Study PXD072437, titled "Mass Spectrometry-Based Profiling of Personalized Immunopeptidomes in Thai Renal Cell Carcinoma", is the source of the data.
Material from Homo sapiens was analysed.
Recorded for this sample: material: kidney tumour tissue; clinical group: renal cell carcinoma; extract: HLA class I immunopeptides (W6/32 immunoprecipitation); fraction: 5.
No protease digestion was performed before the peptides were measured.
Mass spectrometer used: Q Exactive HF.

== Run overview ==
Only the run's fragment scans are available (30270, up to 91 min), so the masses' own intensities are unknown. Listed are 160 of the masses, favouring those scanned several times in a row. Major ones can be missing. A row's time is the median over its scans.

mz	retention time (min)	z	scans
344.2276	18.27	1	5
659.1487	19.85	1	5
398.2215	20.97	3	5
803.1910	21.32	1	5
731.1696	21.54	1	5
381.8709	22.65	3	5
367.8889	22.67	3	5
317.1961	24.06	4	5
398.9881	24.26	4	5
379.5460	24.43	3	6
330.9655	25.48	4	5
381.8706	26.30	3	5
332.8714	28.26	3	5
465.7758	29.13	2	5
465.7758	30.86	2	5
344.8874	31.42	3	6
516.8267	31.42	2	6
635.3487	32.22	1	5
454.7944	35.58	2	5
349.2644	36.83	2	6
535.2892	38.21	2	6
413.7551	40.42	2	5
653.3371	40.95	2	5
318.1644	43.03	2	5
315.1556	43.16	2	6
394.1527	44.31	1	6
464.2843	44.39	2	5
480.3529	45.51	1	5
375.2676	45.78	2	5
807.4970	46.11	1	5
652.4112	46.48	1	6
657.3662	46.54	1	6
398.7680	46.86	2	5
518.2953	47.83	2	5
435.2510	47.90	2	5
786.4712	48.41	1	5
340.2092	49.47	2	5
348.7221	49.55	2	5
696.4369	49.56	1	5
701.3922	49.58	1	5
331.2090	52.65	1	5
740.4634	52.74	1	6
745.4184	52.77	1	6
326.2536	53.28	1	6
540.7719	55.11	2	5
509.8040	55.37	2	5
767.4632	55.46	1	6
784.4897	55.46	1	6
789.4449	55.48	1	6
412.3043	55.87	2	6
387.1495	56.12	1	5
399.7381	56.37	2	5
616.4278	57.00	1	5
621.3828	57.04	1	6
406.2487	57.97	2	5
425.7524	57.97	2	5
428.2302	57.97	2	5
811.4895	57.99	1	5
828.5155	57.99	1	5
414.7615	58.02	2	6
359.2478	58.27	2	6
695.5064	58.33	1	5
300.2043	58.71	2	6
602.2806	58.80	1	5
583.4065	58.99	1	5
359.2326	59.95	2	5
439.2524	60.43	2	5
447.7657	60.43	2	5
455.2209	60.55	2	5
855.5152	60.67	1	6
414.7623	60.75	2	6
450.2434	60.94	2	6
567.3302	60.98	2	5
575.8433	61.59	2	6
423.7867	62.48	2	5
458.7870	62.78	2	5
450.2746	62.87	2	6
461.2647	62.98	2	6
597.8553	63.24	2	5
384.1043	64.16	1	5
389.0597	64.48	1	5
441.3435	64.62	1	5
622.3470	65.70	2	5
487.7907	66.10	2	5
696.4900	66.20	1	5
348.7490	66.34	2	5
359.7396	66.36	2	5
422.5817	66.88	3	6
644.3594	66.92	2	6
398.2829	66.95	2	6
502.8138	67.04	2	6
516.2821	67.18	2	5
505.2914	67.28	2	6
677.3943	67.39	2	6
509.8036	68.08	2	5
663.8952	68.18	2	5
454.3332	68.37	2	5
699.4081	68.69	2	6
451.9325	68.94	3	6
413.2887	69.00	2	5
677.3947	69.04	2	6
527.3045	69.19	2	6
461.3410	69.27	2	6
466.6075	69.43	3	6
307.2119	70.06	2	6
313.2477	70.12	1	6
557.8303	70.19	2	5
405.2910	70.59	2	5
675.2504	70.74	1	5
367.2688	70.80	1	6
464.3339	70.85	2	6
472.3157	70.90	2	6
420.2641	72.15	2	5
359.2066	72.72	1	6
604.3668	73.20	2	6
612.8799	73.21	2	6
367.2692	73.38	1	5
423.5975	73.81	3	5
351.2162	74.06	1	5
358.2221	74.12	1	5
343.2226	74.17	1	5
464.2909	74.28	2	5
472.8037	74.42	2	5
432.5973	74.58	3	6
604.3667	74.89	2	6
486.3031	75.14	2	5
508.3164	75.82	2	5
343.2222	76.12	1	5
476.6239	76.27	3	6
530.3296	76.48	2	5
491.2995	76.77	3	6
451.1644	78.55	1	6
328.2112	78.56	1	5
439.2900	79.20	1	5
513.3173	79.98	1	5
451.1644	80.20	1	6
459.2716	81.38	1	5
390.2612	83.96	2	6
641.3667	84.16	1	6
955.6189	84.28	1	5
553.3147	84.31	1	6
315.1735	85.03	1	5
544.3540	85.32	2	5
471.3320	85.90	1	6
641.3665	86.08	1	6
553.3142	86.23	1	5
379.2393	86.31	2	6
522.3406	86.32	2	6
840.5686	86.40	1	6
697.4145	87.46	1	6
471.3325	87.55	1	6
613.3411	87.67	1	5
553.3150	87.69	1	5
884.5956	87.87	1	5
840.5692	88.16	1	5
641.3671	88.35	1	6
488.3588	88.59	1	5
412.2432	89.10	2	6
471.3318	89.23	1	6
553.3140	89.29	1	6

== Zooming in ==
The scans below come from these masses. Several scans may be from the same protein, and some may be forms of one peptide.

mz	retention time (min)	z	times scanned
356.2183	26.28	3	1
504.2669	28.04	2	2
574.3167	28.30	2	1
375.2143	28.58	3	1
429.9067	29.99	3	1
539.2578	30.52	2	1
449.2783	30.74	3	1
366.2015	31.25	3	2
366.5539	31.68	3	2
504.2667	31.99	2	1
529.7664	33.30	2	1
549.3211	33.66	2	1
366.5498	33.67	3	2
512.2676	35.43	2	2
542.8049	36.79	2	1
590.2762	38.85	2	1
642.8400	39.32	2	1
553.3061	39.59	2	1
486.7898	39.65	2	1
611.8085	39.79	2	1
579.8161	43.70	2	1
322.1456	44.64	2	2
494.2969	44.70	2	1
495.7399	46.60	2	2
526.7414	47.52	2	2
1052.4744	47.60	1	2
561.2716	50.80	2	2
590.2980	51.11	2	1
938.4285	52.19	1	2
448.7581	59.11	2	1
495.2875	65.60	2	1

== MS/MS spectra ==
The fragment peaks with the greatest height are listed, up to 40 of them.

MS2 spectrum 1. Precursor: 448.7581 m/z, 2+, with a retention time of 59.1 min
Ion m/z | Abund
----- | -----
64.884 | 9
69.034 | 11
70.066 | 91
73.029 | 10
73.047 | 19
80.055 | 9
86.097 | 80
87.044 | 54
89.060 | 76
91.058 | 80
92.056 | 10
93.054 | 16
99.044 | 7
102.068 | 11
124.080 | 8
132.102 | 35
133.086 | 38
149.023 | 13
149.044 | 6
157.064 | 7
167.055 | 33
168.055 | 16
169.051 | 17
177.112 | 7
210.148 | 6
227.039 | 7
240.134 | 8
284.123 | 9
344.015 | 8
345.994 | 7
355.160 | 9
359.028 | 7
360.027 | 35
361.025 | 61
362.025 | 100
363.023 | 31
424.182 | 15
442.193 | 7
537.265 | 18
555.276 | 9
Candidate: DPAASLPII [probable, 95%]
Fragment assignments:
70.066	P immonium
86.097	L/I immonium
132.102	y1
537.265	b6-H2O
424.182	b5-H2O
284.123	b3
555.276	b6
355.160	b4
240.134	int(PAA)
442.193	b5

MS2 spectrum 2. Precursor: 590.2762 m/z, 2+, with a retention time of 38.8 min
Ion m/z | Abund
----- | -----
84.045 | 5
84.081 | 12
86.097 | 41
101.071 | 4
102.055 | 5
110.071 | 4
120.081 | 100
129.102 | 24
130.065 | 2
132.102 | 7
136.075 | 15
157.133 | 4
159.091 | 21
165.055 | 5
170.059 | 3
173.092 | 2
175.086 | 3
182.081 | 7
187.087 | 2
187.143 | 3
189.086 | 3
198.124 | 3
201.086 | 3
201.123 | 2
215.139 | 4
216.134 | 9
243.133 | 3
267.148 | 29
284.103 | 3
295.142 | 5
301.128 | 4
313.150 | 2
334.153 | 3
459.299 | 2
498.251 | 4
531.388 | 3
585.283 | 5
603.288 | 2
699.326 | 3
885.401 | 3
Candidate: FFWNSKSTY [secure, 99%]
Fragment assignments:
120.081	F immonium
267.148	a2
159.091	W immonium
136.075	Y immonium
84.081	K-NH3 immonium
216.134	int(SK)
182.081	y1
585.283	y5
295.142	b2
301.128	int(WN)
498.251	y4
699.326	y6
189.086	int(ST)
334.153	int(FW)
198.124	int(SK-H2O)
885.401	y7

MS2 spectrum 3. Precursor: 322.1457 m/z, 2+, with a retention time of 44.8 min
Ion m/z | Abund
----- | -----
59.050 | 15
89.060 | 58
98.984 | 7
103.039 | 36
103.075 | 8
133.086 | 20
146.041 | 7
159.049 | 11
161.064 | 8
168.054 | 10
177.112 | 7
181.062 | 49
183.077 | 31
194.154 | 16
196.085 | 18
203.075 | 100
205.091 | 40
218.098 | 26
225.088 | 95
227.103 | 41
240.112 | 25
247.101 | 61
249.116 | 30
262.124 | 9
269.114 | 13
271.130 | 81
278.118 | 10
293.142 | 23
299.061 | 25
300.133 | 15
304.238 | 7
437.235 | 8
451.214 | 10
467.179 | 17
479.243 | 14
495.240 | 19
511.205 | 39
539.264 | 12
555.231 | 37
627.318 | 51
Candidate: no confident match

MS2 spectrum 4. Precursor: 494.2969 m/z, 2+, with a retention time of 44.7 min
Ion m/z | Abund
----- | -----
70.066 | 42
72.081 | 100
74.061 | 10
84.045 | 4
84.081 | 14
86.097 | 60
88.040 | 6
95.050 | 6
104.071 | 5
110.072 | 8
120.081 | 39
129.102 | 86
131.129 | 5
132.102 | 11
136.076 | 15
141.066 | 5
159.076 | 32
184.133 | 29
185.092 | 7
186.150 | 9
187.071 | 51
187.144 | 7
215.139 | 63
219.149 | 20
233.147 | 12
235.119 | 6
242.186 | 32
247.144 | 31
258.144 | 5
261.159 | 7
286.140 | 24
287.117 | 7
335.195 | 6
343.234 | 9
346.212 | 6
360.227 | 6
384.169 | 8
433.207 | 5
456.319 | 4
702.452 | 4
Candidate: DAVFVLKPV [secure, 99%]
Fragment assignments:
72.081	V immonium
215.139	y2
86.097	L/I immonium
187.071	b2
70.066	P immonium
120.081	F immonium
242.186	int(LK)
159.076	a2
247.144	int(VF)
286.140	b3
219.149	int(VF-CO)
84.081	K-NH3 immonium
343.234	y3
360.227	int(FVL)
88.040	a1
346.212	int(VFV)
258.144	a3
433.207	b4
702.452	y6
456.319	y4

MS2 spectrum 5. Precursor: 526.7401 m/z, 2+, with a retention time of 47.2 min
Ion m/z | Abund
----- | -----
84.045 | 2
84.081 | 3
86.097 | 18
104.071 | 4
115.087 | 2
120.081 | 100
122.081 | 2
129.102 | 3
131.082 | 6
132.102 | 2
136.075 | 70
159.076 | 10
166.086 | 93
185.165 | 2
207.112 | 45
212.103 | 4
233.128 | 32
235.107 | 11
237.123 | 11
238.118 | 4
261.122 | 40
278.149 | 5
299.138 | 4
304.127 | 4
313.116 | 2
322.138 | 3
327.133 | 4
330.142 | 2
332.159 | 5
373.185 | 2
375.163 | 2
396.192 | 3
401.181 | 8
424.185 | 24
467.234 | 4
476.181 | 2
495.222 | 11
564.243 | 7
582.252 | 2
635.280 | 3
Candidate: AYPYYASAF [probable, 95%]
Fragment assignments:
120.081	F immonium
166.086	y1
136.075	Y immonium
207.112	a2
261.122	int(YP)
233.128	int(YP-CO)
424.185	int(YPY)
495.222	b4
237.123	y2
235.107	b2
159.076	int(AS)
131.082	int(AS-CO)
332.159	b3
304.127	int(YAS-H2O)
299.138	int(YY-CO)
327.133	int(YY)
322.138	int(YAS)
582.252	int(PYYAS)

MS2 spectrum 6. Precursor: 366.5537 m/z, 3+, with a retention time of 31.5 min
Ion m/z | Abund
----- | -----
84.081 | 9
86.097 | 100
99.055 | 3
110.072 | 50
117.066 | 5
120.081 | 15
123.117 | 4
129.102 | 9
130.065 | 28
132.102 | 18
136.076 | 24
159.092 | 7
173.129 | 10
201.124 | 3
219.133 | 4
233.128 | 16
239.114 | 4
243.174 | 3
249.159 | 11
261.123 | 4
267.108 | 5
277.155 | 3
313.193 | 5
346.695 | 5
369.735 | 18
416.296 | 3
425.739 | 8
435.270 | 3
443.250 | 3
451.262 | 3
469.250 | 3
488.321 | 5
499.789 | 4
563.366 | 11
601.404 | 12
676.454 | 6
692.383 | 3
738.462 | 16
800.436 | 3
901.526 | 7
Candidate: VPYHIRLSI [secure, 99%]
Fragment assignments:
86.097	L/I immonium
110.072	H immonium
136.076	Y immonium
132.102	y1
369.735	y6 2+
233.128	int(PY-CO)
738.462	y6
601.404	y5
901.526	y7
488.321	y4
261.123	int(PY)
219.133	y2
499.789	y8 2+
451.262	y7 2+
201.124	y2-H2O

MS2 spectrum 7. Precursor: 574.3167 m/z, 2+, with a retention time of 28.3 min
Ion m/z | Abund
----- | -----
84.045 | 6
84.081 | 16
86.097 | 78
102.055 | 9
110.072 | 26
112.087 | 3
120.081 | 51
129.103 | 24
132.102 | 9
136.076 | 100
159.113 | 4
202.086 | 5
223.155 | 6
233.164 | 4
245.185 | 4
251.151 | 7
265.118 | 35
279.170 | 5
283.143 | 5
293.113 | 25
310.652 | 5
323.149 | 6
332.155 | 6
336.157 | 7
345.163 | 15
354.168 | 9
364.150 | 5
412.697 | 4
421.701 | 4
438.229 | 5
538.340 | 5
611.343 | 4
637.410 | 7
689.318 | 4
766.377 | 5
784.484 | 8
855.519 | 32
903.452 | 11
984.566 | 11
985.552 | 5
Candidate: YEAFVRHIL [secure, 99%]
Fragment assignments:
136.076	Y immonium
86.097	L/I immonium
120.081	F immonium
265.118	a2
855.519	y7
110.072	H immonium
293.113	b2
984.566	y8
903.452	b7
132.102	y1
102.055	E immonium
784.484	y6
336.157	a3
637.410	y5
251.151	int(HI)
223.155	int(HI-CO)
84.045	E-H2O immonium
538.340	y4
766.377	b6
364.150	b3
245.185	y2
112.087	R-NH3 immonium

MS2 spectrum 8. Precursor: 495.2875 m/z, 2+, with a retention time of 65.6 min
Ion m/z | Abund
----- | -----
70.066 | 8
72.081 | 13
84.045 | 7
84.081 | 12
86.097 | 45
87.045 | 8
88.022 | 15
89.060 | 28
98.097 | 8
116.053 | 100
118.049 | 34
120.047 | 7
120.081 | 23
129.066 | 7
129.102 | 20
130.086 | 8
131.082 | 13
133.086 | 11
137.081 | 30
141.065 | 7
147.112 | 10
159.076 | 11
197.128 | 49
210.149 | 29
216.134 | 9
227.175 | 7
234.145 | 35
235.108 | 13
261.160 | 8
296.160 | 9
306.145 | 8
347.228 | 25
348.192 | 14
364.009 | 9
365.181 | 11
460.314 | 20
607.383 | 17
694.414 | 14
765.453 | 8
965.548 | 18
Candidate: (-17.03)-QIASFLLSK [secure, 99%]
Fragment assignments:
197.128	a2
86.097	L/I immonium
234.145	y2
347.228	y3
120.081	F immonium
460.314	y4
129.102	y1-H2O
607.383	y5
694.414	y6
348.192	int(SFL)
84.081	K-NH3 immonium
365.181	b4-H2O
147.112	y1
296.160	b3
216.134	y2-H2O
130.086	y1-NH3
765.453	y7
306.145	int(ASF)
84.045	a1

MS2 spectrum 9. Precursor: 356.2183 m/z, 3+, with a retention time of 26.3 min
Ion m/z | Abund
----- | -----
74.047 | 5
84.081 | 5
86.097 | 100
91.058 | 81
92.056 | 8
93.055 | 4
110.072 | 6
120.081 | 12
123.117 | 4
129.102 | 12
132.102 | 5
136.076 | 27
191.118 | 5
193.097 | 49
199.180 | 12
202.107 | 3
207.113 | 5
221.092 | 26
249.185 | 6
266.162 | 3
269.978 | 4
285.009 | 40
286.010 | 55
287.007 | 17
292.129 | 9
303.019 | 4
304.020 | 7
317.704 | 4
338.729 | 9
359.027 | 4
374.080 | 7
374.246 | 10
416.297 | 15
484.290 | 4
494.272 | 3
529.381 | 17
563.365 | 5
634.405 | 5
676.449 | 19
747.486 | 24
Candidate: VGYAFIKRI [secure, 99%]
Fragment assignments:
86.097	L/I immonium
136.076	Y immonium
747.486	y6
676.449	y5
529.381	y4
416.297	y3
129.102	a2
120.081	F immonium
374.246	y6 2+
338.729	y5 2+
292.129	int(GYA)
84.081	K-NH3 immonium
132.102	y1
484.290	y8 2+

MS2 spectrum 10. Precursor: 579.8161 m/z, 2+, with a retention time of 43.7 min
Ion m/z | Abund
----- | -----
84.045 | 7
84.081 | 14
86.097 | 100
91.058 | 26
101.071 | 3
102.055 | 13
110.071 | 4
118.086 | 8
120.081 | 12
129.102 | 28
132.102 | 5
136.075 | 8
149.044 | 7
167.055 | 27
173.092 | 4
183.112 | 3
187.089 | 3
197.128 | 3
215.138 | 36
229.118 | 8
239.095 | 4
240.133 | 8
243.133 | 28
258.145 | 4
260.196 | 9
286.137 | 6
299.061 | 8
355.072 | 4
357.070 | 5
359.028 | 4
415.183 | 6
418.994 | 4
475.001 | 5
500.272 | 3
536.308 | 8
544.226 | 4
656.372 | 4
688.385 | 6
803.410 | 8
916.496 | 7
Candidate: LEIDGLEEKL [secure, 99%]
Fragment assignments:
86.097	L/I immonium
215.138	a2
243.133	b2
84.081	K-NH3 immonium
102.055	E immonium
260.196	y2
229.118	int(ID)
803.410	y7
240.133	int(EK-H2O)
84.045	E-H2O immonium
916.496	y8
688.385	y6
286.137	int(IDG)
415.183	int(EIDG)
132.102	y1
258.145	int(EK)
500.272	y4-H2O

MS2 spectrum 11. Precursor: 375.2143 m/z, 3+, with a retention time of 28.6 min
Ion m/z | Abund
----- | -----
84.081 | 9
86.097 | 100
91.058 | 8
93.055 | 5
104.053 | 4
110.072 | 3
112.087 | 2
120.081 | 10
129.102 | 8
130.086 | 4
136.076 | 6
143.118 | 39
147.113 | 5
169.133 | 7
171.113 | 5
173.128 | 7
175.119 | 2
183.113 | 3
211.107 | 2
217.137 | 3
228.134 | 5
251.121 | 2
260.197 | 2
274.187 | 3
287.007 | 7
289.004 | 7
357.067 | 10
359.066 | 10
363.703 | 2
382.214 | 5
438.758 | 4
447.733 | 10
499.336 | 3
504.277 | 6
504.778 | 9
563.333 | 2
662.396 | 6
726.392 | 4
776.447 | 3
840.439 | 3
Candidate: GILNYM(+15.99)IRK [secure, 98%]
Fragment assignments:
86.097	L/I immonium
143.118	a2
84.081	K-NH3 immonium
129.102	y1-H2O
136.076	Y immonium
662.396	y5-CH4SO
171.113	b2
147.113	y1
228.134	int(LN)
104.053	M immonium
130.086	y1-NH3
726.392	y5
499.336	y4-CH4SO
840.439	y6
363.703	y5 2+
112.087	R-NH3 immonium
563.333	y4

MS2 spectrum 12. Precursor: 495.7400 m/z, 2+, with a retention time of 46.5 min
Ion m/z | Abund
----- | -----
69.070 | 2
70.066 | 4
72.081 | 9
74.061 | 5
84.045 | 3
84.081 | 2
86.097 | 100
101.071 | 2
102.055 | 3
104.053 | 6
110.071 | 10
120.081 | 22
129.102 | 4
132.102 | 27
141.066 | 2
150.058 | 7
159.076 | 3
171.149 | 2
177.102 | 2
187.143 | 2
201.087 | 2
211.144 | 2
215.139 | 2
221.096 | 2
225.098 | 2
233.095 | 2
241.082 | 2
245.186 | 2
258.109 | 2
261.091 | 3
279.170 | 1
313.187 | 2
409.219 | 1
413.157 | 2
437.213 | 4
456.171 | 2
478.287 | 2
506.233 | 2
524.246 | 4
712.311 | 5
Candidate: DAIHSMGFI [probable, 95%]
Fragment assignments:
86.097	L/I immonium
132.102	y1
120.081	F immonium
110.071	H immonium
104.053	M immonium
712.311	b7
524.246	b5
437.213	b4
159.076	a2
413.157	int(HSMG)
506.233	b5-H2O
225.098	int(HS)
409.219	a4
279.170	y2

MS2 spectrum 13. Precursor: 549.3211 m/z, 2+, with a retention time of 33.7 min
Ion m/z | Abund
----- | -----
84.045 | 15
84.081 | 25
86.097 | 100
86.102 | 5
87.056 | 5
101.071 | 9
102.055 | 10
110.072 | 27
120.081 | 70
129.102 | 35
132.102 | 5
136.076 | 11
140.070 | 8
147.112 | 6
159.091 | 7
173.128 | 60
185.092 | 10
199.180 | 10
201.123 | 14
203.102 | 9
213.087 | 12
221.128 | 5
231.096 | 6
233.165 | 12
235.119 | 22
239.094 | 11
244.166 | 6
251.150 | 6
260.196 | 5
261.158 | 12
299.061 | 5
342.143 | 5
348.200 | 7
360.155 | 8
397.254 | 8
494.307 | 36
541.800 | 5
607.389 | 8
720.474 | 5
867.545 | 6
Candidate: ETFLLPHLK [secure, 99%]
Fragment assignments:
86.097	L/I immonium
120.081	F immonium
494.307	y4
129.102	y1-H2O
110.072	H immonium
84.081	K-NH3 immonium
235.119	int(PH)
84.045	E-H2O immonium
233.165	int(FL-CO)
261.158	int(FL)
213.087	b2-H2O
102.055	a1
203.102	a2
607.389	y5
360.155	b3-H2O
397.254	y3
348.200	int(LPH)
251.150	int(HL)
147.112	y1
231.096	b2
867.545	y7
720.474	y6
260.196	y2

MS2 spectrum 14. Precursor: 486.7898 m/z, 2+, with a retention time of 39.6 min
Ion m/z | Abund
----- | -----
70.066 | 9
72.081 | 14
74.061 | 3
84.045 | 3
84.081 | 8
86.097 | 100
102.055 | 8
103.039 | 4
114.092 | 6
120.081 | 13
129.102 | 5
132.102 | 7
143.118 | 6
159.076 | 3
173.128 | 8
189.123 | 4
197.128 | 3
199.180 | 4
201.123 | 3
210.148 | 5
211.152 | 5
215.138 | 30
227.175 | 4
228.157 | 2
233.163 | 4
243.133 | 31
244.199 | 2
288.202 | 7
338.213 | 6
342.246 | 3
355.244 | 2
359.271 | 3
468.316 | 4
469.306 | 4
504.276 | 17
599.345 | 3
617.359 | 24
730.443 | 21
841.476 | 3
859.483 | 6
Candidate: LEILTDRL [secure, 98%]
Fragment assignments:
86.097	L/I immonium
243.133	b2
215.138	a2
617.359	y5
730.443	y6
504.276	y4
102.055	E immonium
288.202	y2
132.102	y1
114.092	y1-H2O
859.483	y7
227.175	int(IL)
199.180	int(IL-CO)
74.061	T immonium
84.045	E-H2O immonium
599.345	y5-H2O
841.476	b7

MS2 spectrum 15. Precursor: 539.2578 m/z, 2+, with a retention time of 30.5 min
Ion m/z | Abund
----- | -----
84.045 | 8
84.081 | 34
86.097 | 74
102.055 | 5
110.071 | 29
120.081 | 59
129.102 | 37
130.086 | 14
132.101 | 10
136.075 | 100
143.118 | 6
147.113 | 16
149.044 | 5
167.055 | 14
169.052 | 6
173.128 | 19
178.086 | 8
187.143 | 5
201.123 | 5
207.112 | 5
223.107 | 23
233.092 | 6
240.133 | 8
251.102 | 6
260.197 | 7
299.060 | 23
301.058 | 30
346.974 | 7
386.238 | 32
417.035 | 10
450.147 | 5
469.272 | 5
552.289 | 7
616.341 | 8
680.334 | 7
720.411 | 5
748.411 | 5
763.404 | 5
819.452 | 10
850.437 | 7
Candidate: YSFFM(+15.99)PAAK [secure, 99%]
Fragment assignments:
136.075	Y immonium
120.081	F immonium
129.102	y1-H2O
84.081	K-NH3 immonium
386.238	y4
223.107	a2
147.113	y1
130.086	y1-NH3
616.341	y6-CH4SO
240.133	int(PAA)
680.334	y6
251.102	b2
233.092	b2-H2O
201.123	y2-NH3

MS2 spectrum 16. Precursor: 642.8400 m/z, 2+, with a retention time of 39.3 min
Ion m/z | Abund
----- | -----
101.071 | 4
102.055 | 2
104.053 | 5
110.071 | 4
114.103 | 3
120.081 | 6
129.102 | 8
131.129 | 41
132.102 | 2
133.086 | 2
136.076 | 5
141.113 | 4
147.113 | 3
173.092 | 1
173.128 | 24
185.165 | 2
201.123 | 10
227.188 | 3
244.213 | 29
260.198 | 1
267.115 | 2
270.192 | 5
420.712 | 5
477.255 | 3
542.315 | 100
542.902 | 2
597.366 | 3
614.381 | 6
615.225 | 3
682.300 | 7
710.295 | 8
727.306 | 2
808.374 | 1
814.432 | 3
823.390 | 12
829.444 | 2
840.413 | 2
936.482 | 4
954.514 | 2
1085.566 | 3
Candidate: none found

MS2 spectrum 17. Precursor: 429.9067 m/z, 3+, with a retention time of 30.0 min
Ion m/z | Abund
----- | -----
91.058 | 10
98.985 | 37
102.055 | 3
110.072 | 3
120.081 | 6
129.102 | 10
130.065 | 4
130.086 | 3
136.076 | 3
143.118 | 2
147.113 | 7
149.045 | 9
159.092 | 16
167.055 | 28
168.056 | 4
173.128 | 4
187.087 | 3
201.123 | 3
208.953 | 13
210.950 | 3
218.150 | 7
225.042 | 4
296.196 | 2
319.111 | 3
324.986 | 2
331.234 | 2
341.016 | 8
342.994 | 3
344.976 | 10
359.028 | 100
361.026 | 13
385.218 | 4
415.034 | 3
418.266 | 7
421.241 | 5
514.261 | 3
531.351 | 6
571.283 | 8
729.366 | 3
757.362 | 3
Candidate: RVEEGWLSLAK [secure, 99%]
Fragment assignments:
159.092	W immonium
129.102	y1-H2O
571.283	b5
218.150	y2
418.266	y4
147.113	y1
120.081	b2-NH3 2+
531.351	y5
385.218	b3
201.123	y2-NH3
729.366	a6
102.055	E immonium
757.362	b6
130.086	y1-NH3
514.261	b4
331.234	y3

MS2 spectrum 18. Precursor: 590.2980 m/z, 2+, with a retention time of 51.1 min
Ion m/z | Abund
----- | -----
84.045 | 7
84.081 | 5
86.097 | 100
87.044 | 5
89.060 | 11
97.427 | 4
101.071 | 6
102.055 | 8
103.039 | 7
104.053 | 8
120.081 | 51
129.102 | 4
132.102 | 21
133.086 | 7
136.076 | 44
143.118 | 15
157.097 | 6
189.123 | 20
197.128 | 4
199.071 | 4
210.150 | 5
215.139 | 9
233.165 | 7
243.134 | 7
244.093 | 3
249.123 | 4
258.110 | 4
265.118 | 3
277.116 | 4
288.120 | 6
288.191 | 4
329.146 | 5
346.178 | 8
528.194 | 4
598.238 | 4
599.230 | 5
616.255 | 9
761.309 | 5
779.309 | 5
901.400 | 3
Candidate: QEASEAYLVGL [secure, 99%]
Fragment assignments:
86.097	L/I immonium
136.076	Y immonium
132.102	y1
189.123	y2
616.255	b6
102.055	E immonium
84.045	E-H2O immonium
157.097	int(VG)
101.071	a1
288.120	int(EAS)
779.309	b7
329.146	b3
761.309	b7-H2O
599.230	b6-NH3
129.102	int(VG-CO)
598.238	b6-H2O
288.191	y3
258.110	b2
528.194	b5-NH3

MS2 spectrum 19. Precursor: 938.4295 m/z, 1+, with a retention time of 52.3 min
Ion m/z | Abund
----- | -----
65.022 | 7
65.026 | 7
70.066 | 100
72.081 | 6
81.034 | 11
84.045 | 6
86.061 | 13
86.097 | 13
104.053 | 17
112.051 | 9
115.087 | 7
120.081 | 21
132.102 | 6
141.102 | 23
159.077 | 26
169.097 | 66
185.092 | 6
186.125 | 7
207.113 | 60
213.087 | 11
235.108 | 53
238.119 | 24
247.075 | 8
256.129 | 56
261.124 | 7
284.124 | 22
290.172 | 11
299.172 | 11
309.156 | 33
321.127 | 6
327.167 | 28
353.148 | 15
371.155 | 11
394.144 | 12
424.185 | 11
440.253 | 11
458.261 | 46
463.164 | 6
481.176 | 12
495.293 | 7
Candidate: SFMDPASAL [probable, 95%]
Fragment assignments:
70.066	P immonium
169.097	int(PA)
207.113	a2
256.129	int(PAS)
235.108	b2
458.261	y5
327.167	int(PASA)
159.077	int(AS)
238.119	int(PAS-H2O)
141.102	int(PA-CO)
284.124	int(DPA)
120.081	F immonium
104.053	M immonium
86.097	L/I immonium
394.144	int(FMD)
481.176	b4
290.172	y3
440.253	y5-H2O
213.087	int(DP)
371.155	int(DPAS)
247.075	int(MD)
132.102	y1
185.092	int(DP-CO)
463.164	b4-H2O

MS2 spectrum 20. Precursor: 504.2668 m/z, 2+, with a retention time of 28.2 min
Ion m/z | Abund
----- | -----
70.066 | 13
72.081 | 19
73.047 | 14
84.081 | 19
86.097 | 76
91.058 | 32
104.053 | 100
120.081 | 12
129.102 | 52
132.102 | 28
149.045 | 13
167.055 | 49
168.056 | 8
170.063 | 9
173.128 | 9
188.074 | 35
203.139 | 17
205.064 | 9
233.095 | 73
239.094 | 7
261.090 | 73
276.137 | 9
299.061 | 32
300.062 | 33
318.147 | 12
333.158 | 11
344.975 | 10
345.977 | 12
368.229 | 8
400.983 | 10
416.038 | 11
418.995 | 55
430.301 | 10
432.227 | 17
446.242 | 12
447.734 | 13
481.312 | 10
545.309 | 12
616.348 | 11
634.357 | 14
Candidate: MEIGM(+15.99)KVAL [secure, 99%]
Fragment assignments:
104.053	M immonium
86.097	L/I immonium
261.090	b2
233.095	a2
132.102	y1
72.081	V immonium
84.081	K-NH3 immonium
203.139	y2
432.227	int(GM(+15.99)KV)
634.357	y6
446.242	int(IGM(+15.99)K)
318.147	int(IGM(+15.99))
333.158	int(GM(+15.99)K)
430.301	y4
205.064	int(GM(+15.99))
276.137	int(M(+15.99)K)

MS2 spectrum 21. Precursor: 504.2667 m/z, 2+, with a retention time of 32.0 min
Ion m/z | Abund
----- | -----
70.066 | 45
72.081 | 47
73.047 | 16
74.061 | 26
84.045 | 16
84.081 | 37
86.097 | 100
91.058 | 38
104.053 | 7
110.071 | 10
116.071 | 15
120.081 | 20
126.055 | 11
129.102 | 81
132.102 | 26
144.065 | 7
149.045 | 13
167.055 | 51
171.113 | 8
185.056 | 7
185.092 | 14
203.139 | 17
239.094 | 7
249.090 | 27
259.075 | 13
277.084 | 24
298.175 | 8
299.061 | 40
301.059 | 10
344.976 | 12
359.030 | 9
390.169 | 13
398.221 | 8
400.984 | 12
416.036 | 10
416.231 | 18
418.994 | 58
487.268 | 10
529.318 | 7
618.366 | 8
Candidate: M(+15.99)EIGMKVAL [secure, 98%]
Fragment assignments:
86.097	L/I immonium
72.081	V immonium
84.081	K-NH3 immonium
249.090	a2
132.102	y1
277.084	b2
416.231	int(GMKV)
203.139	y2
84.045	E-H2O immonium
390.169	b3
259.075	b2-H2O
618.366	y6
104.053	M immonium

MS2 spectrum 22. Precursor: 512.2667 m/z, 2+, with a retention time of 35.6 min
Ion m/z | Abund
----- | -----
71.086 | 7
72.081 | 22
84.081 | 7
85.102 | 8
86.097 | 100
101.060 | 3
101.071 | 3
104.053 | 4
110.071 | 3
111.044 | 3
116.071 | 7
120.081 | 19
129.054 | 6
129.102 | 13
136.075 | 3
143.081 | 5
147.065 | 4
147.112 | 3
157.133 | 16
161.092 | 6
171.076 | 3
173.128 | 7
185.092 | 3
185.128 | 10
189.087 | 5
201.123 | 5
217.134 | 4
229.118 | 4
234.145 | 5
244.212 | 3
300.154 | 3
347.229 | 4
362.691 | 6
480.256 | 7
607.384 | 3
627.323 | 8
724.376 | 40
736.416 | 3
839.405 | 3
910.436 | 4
Candidate: IADPFFRSA [secure, 99%]
Fragment assignments:
86.097	L/I immonium
724.376	y6
120.081	F immonium
157.133	a2
185.128	b2
627.323	y5
480.256	y4
362.691	y6 2+
910.436	y8
839.405	y7
300.154	b3

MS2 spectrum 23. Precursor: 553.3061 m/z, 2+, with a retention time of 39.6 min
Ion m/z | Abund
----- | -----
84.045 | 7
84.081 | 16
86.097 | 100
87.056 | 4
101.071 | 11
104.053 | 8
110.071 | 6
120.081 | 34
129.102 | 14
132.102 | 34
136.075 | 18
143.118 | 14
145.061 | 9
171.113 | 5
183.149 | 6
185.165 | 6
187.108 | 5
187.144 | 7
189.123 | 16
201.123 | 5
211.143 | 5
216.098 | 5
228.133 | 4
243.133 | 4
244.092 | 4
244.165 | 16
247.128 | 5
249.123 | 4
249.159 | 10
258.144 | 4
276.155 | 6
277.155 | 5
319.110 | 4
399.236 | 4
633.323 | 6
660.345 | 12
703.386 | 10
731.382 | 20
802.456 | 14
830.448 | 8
Candidate: RELFNAVSGL [secure, 98%]
Fragment assignments:
86.097	L/I immonium
120.081	F immonium
132.102	y1
731.382	b6
189.123	y2
802.456	a7
660.345	b5
703.386	a6
145.061	int(SG)
830.448	b7
84.045	E-H2O immonium
276.155	y3
187.108	int(VS)
171.113	y2-H2O
243.133	int(EL)
87.056	N immonium
399.236	b3
258.144	y3-H2O

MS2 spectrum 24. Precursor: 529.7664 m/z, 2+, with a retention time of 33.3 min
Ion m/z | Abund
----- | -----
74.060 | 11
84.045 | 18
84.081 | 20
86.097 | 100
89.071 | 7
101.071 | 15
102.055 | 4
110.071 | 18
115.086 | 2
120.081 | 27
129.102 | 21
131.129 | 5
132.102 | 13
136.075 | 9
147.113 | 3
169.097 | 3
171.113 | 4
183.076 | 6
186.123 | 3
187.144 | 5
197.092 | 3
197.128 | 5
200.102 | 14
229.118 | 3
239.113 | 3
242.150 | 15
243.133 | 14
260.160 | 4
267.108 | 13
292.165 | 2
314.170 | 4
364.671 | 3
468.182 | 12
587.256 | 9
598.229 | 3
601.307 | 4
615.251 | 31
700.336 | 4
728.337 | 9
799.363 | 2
Candidate: HESNFIAQL [secure, 99%]
Fragment assignments:
86.097	L/I immonium
615.251	b5
120.081	F immonium
84.045	E-H2O immonium
110.071	H immonium
242.150	y2-H2O
101.071	Q immonium
200.102	int(AQ)
243.133	y2-NH3
267.108	b2
132.102	y1
468.182	b4
728.337	b6
587.256	a5
700.336	a6
314.170	y3-NH3
102.055	E immonium
260.160	y2
598.229	b5-NH3
239.113	a2
364.671	b6 2+

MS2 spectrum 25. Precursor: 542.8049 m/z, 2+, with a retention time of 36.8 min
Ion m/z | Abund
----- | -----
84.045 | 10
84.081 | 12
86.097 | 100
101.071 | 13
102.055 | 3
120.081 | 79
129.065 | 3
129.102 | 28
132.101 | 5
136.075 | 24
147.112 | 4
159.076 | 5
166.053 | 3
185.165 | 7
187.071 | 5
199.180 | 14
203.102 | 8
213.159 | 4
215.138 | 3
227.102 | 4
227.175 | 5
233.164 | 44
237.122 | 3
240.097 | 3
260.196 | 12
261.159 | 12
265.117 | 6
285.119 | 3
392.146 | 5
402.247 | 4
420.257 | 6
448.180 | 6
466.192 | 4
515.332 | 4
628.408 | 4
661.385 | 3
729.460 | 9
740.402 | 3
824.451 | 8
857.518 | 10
Candidate: FLYTNSVKL [probable, 90%]
Fragment assignments:
86.097	L/I immonium
120.081	F immonium
233.164	a2
136.075	Y immonium
84.081	K-NH3 immonium
260.196	y2
261.159	b2
824.451	y7
265.117	int(YT)
132.101	y1
466.192	int(YTNS)
661.385	y6
215.138	y4-NH3 2+
237.122	int(YT-CO)

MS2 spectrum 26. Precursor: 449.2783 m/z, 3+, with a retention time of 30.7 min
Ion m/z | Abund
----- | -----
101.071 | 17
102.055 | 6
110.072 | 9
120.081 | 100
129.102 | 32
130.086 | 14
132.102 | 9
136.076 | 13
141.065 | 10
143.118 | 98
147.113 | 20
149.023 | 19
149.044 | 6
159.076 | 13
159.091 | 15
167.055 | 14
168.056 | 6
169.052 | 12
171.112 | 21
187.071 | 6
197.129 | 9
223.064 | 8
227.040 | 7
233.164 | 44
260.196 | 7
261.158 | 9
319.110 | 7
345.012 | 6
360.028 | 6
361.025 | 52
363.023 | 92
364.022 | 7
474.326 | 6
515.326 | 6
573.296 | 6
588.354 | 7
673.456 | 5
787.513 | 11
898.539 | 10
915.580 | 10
Candidate: AVFLQNAKTLLK [secure, 99%]
Fragment assignments:
120.081	F immonium
143.118	a2
233.164	int(FL-CO)
129.102	y1-H2O
171.112	b2
147.113	y1
101.071	Q immonium
130.086	y1-NH3
787.513	y7
915.580	y8
898.539	y8-NH3
261.158	int(FL)
588.354	y10 2+
260.196	y2
474.326	y4
673.456	y6

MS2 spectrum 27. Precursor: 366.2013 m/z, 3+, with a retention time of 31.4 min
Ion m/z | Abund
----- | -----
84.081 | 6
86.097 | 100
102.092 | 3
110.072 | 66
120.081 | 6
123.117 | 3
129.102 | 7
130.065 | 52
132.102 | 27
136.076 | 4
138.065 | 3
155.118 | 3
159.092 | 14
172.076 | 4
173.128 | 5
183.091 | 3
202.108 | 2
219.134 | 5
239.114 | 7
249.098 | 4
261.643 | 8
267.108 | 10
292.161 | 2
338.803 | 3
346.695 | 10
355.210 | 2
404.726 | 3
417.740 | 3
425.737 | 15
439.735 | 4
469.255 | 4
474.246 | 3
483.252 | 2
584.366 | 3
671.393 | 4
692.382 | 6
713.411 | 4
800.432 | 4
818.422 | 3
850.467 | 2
Candidate: HEVRIGWSL [secure, 99%]
Fragment assignments:
86.097	L/I immonium
110.072	H immonium
132.102	y1
159.092	W immonium
346.695	b6 2+
267.108	b2
261.643	b4 2+
239.114	a2
692.382	b6
219.134	y2
439.735	b7 2+
713.411	y6-H2O
249.098	b2-H2O
474.246	b8-H2O 2+
483.252	b8 2+

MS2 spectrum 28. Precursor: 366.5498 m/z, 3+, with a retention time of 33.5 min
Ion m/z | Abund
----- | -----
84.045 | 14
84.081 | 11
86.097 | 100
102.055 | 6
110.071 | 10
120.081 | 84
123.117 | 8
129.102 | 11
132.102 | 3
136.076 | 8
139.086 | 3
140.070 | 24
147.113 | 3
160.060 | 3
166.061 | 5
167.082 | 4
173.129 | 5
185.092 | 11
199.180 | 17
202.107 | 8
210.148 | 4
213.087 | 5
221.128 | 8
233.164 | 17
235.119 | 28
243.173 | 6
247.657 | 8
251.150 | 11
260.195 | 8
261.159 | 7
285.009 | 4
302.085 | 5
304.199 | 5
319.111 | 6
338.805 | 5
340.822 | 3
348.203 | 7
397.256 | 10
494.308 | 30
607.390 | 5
The same neutral mass as scan 13, at another charge and at about the same time. The peaks in common include scan 13's y1, y2, y3, y4 and y5.
Candidate: ETFLLPHLK [secure, 99%]
Fragment assignments:
86.097	L/I immonium
120.081	F immonium
494.308	y4
235.119	int(PH)
233.164	int(FL-CO)
84.045	E-H2O immonium
84.081	K-NH3 immonium
251.150	int(HL)
129.102	y1-H2O
110.071	H immonium
397.256	y3
260.195	y2
247.657	y4 2+
261.159	int(FL)
348.203	int(LPH)
102.055	a1
243.173	y2-NH3
213.087	b2-H2O
607.390	y5
304.199	y5 2+
147.113	y1

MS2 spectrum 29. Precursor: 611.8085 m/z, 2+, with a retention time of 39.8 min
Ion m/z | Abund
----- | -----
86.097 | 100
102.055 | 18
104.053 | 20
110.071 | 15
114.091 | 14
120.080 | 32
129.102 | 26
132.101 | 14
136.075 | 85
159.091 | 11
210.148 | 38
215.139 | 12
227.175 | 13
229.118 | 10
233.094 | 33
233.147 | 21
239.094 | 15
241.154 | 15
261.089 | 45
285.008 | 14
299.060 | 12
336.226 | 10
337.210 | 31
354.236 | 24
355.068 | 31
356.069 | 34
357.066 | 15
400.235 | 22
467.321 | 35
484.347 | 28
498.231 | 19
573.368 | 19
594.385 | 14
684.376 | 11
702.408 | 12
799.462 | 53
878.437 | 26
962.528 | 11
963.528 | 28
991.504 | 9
Candidate: MEYPEAITRL [secure, 98%]
Fragment assignments:
86.097	L/I immonium
136.075	Y immonium
799.462	y7
261.089	b2
233.094	a2
400.235	y7 2+
104.053	M immonium
573.368	y5
102.055	E immonium
114.091	y1-H2O
132.101	y1
702.408	y6
215.139	int(IT)
962.528	y8

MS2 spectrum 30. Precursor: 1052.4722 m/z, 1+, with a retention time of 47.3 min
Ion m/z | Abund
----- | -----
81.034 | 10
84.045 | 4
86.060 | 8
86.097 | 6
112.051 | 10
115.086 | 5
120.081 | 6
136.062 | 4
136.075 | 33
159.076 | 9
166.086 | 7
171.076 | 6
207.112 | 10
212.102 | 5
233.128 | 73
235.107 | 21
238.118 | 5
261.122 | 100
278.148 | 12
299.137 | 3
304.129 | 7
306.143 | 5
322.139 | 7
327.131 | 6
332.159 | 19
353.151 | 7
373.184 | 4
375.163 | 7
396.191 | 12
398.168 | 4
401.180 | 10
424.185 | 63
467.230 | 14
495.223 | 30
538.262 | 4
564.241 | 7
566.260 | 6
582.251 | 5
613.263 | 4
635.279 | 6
The same neutral mass as scan 5, at another charge and at about the same time. Shared peaks include scan 5's b2, b3, b4 and y1.
Candidate: AYPYYASAF [probable, 95%]
Fragment assignments:
424.185	int(YPY)
136.075	Y immonium
495.223	b4
235.107	b2
332.159	b3
467.230	a4
207.112	a2
322.139	int(YAS)
304.129	int(YAS-H2O)
166.086	y1
120.081	F immonium
306.143	y3-H2O
398.168	int(YYA)

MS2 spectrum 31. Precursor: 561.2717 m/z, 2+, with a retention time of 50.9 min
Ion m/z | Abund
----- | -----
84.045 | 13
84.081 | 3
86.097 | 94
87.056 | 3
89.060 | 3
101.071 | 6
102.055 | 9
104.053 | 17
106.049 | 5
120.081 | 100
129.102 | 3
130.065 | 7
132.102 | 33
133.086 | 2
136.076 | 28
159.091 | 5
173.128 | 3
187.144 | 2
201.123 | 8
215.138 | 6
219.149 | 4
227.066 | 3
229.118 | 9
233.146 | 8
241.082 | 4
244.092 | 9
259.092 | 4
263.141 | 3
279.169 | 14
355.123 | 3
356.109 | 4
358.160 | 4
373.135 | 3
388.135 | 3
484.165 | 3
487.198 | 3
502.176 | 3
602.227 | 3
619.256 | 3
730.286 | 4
Candidate: VEEEDQIFL [secure, 99%]
Fragment assignments:
120.081	F immonium
86.097	L/I immonium
132.102	y1
279.169	y2
84.045	E-H2O immonium
102.055	E immonium
229.118	b2
244.092	int(DQ)
201.123	a2
101.071	Q immonium
241.082	int(EE-H2O)
358.160	b3
259.092	int(EE)
730.286	b6
355.123	int(EDQ-H2O)
602.227	b5
373.135	int(EDQ)
502.176	int(EEDQ)
487.198	b4
388.135	int(EEE)

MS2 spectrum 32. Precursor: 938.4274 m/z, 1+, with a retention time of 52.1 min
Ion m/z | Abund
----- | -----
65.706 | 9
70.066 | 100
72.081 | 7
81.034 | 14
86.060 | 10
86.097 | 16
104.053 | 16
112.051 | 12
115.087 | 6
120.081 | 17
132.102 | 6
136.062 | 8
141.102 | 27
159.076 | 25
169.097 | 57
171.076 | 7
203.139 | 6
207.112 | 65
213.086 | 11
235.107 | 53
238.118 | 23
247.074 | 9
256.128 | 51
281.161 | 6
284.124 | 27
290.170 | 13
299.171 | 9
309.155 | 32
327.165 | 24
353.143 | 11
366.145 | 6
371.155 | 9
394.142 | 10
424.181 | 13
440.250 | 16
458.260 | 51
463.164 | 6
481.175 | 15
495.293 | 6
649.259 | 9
The same precursor as scan 19 and at about the same time. Recurring here: scan 19's b2, b4, y1, y3 and y5.
Candidate: SFMDPASAL [secure, 99%]
Fragment assignments:
70.066	P immonium
207.112	a2
169.097	int(PA)
235.107	b2
458.260	y5
256.128	int(PAS)
284.124	int(DPA)
141.102	int(PA-CO)
159.076	int(AS)
327.165	int(PASA)
238.118	int(PAS-H2O)
120.081	F immonium
104.053	M immonium
86.097	L/I immonium
440.250	y5-H2O
481.175	b4
290.170	y3
213.086	int(DP)
394.142	int(FMD)
649.259	b6
371.155	int(DPAS)
247.074	int(MD)
463.164	b4-H2O
203.139	y2
366.145	b3
132.102	y1

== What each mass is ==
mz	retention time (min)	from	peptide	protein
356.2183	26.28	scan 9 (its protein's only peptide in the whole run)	VGYAFIKRI	GIPC2 (rests on one peptide)
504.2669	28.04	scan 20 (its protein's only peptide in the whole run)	MEIGM(+15.99)KVAL	ILK (rests on one peptide)
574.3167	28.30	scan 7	YEAFVRHIL	MYL6
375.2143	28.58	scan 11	GILNYM(+15.99)IRK	ACO1
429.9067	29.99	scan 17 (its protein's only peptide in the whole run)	RVEEGWLSLAK	VMA22 (rests on one peptide)
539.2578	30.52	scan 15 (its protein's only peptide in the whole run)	YSFFM(+15.99)PAAK	UBA1 (rests on one peptide)
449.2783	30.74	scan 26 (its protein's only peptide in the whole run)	AVFLQNAKTLLK	TRIM55 (rests on one peptide)
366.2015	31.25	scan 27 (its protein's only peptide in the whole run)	HEVRIGWSL	HNRNPU (rests on one peptide)
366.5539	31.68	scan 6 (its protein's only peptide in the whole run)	VPYHIRLSI	POLE (rests on one peptide)
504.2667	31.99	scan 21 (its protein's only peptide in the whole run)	M(+15.99)EIGMKVAL	ILK (rests on one peptide)
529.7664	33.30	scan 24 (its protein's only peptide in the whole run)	HESNFIAQL	MDN1 (rests on one peptide)
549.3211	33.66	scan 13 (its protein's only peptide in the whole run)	ETFLLPHLK	NOL11 (rests on one peptide)
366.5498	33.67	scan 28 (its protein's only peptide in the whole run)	ETFLLPHLK	NOL11 (rests on one peptide)
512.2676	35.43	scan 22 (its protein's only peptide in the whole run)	IADPFFRSA	BTN3A1 (or a close relative) (rests on one peptide)
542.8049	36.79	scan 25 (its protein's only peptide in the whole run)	FLYTNSVKL	BTBD19 (rests on one peptide)
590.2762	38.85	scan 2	FFWNSKSTY	ACO1
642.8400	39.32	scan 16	not assigned	-
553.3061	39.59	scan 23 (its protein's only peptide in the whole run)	RELFNAVSGL	RIOK3 (rests on one peptide)
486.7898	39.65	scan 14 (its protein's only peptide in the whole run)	LEILTDRL	GUCY1B1 (rests on one peptide)
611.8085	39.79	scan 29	MEYPEAITRL	RELA
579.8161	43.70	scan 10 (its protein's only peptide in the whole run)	LEIDGLEEKL	CCDC167 (rests on one peptide)
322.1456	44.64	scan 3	not assigned	-
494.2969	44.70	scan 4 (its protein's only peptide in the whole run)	DAVFVLKPV	METTL9 (rests on one peptide)
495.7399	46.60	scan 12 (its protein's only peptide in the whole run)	DAIHSMGFI	ROCK1 (rests on one peptide)
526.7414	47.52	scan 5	AYPYYASAF	DDOST
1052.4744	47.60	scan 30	AYPYYASAF	DDOST
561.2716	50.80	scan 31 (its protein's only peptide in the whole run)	VEEEDQIFL	POM121 (or a close relative) (rests on one peptide)
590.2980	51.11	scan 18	QEASEAYLVGL	H3-3A (or a close relative)
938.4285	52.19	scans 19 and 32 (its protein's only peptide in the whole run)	SFMDPASAL	PSMB4 (rests on one peptide)
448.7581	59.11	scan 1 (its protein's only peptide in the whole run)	DPAASLPII	CEP44 (rests on one peptide)
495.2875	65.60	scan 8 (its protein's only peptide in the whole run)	(-17.03)-QIASFLLSK	ITPRIP (rests on one peptide)

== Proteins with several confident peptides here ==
- Scans 2 and 11: 2 peptides of Cytoplasmic aconitate hydratase (ACO1, P21399). These scans cover residues 634-642 and 878-886 of its 889 residues.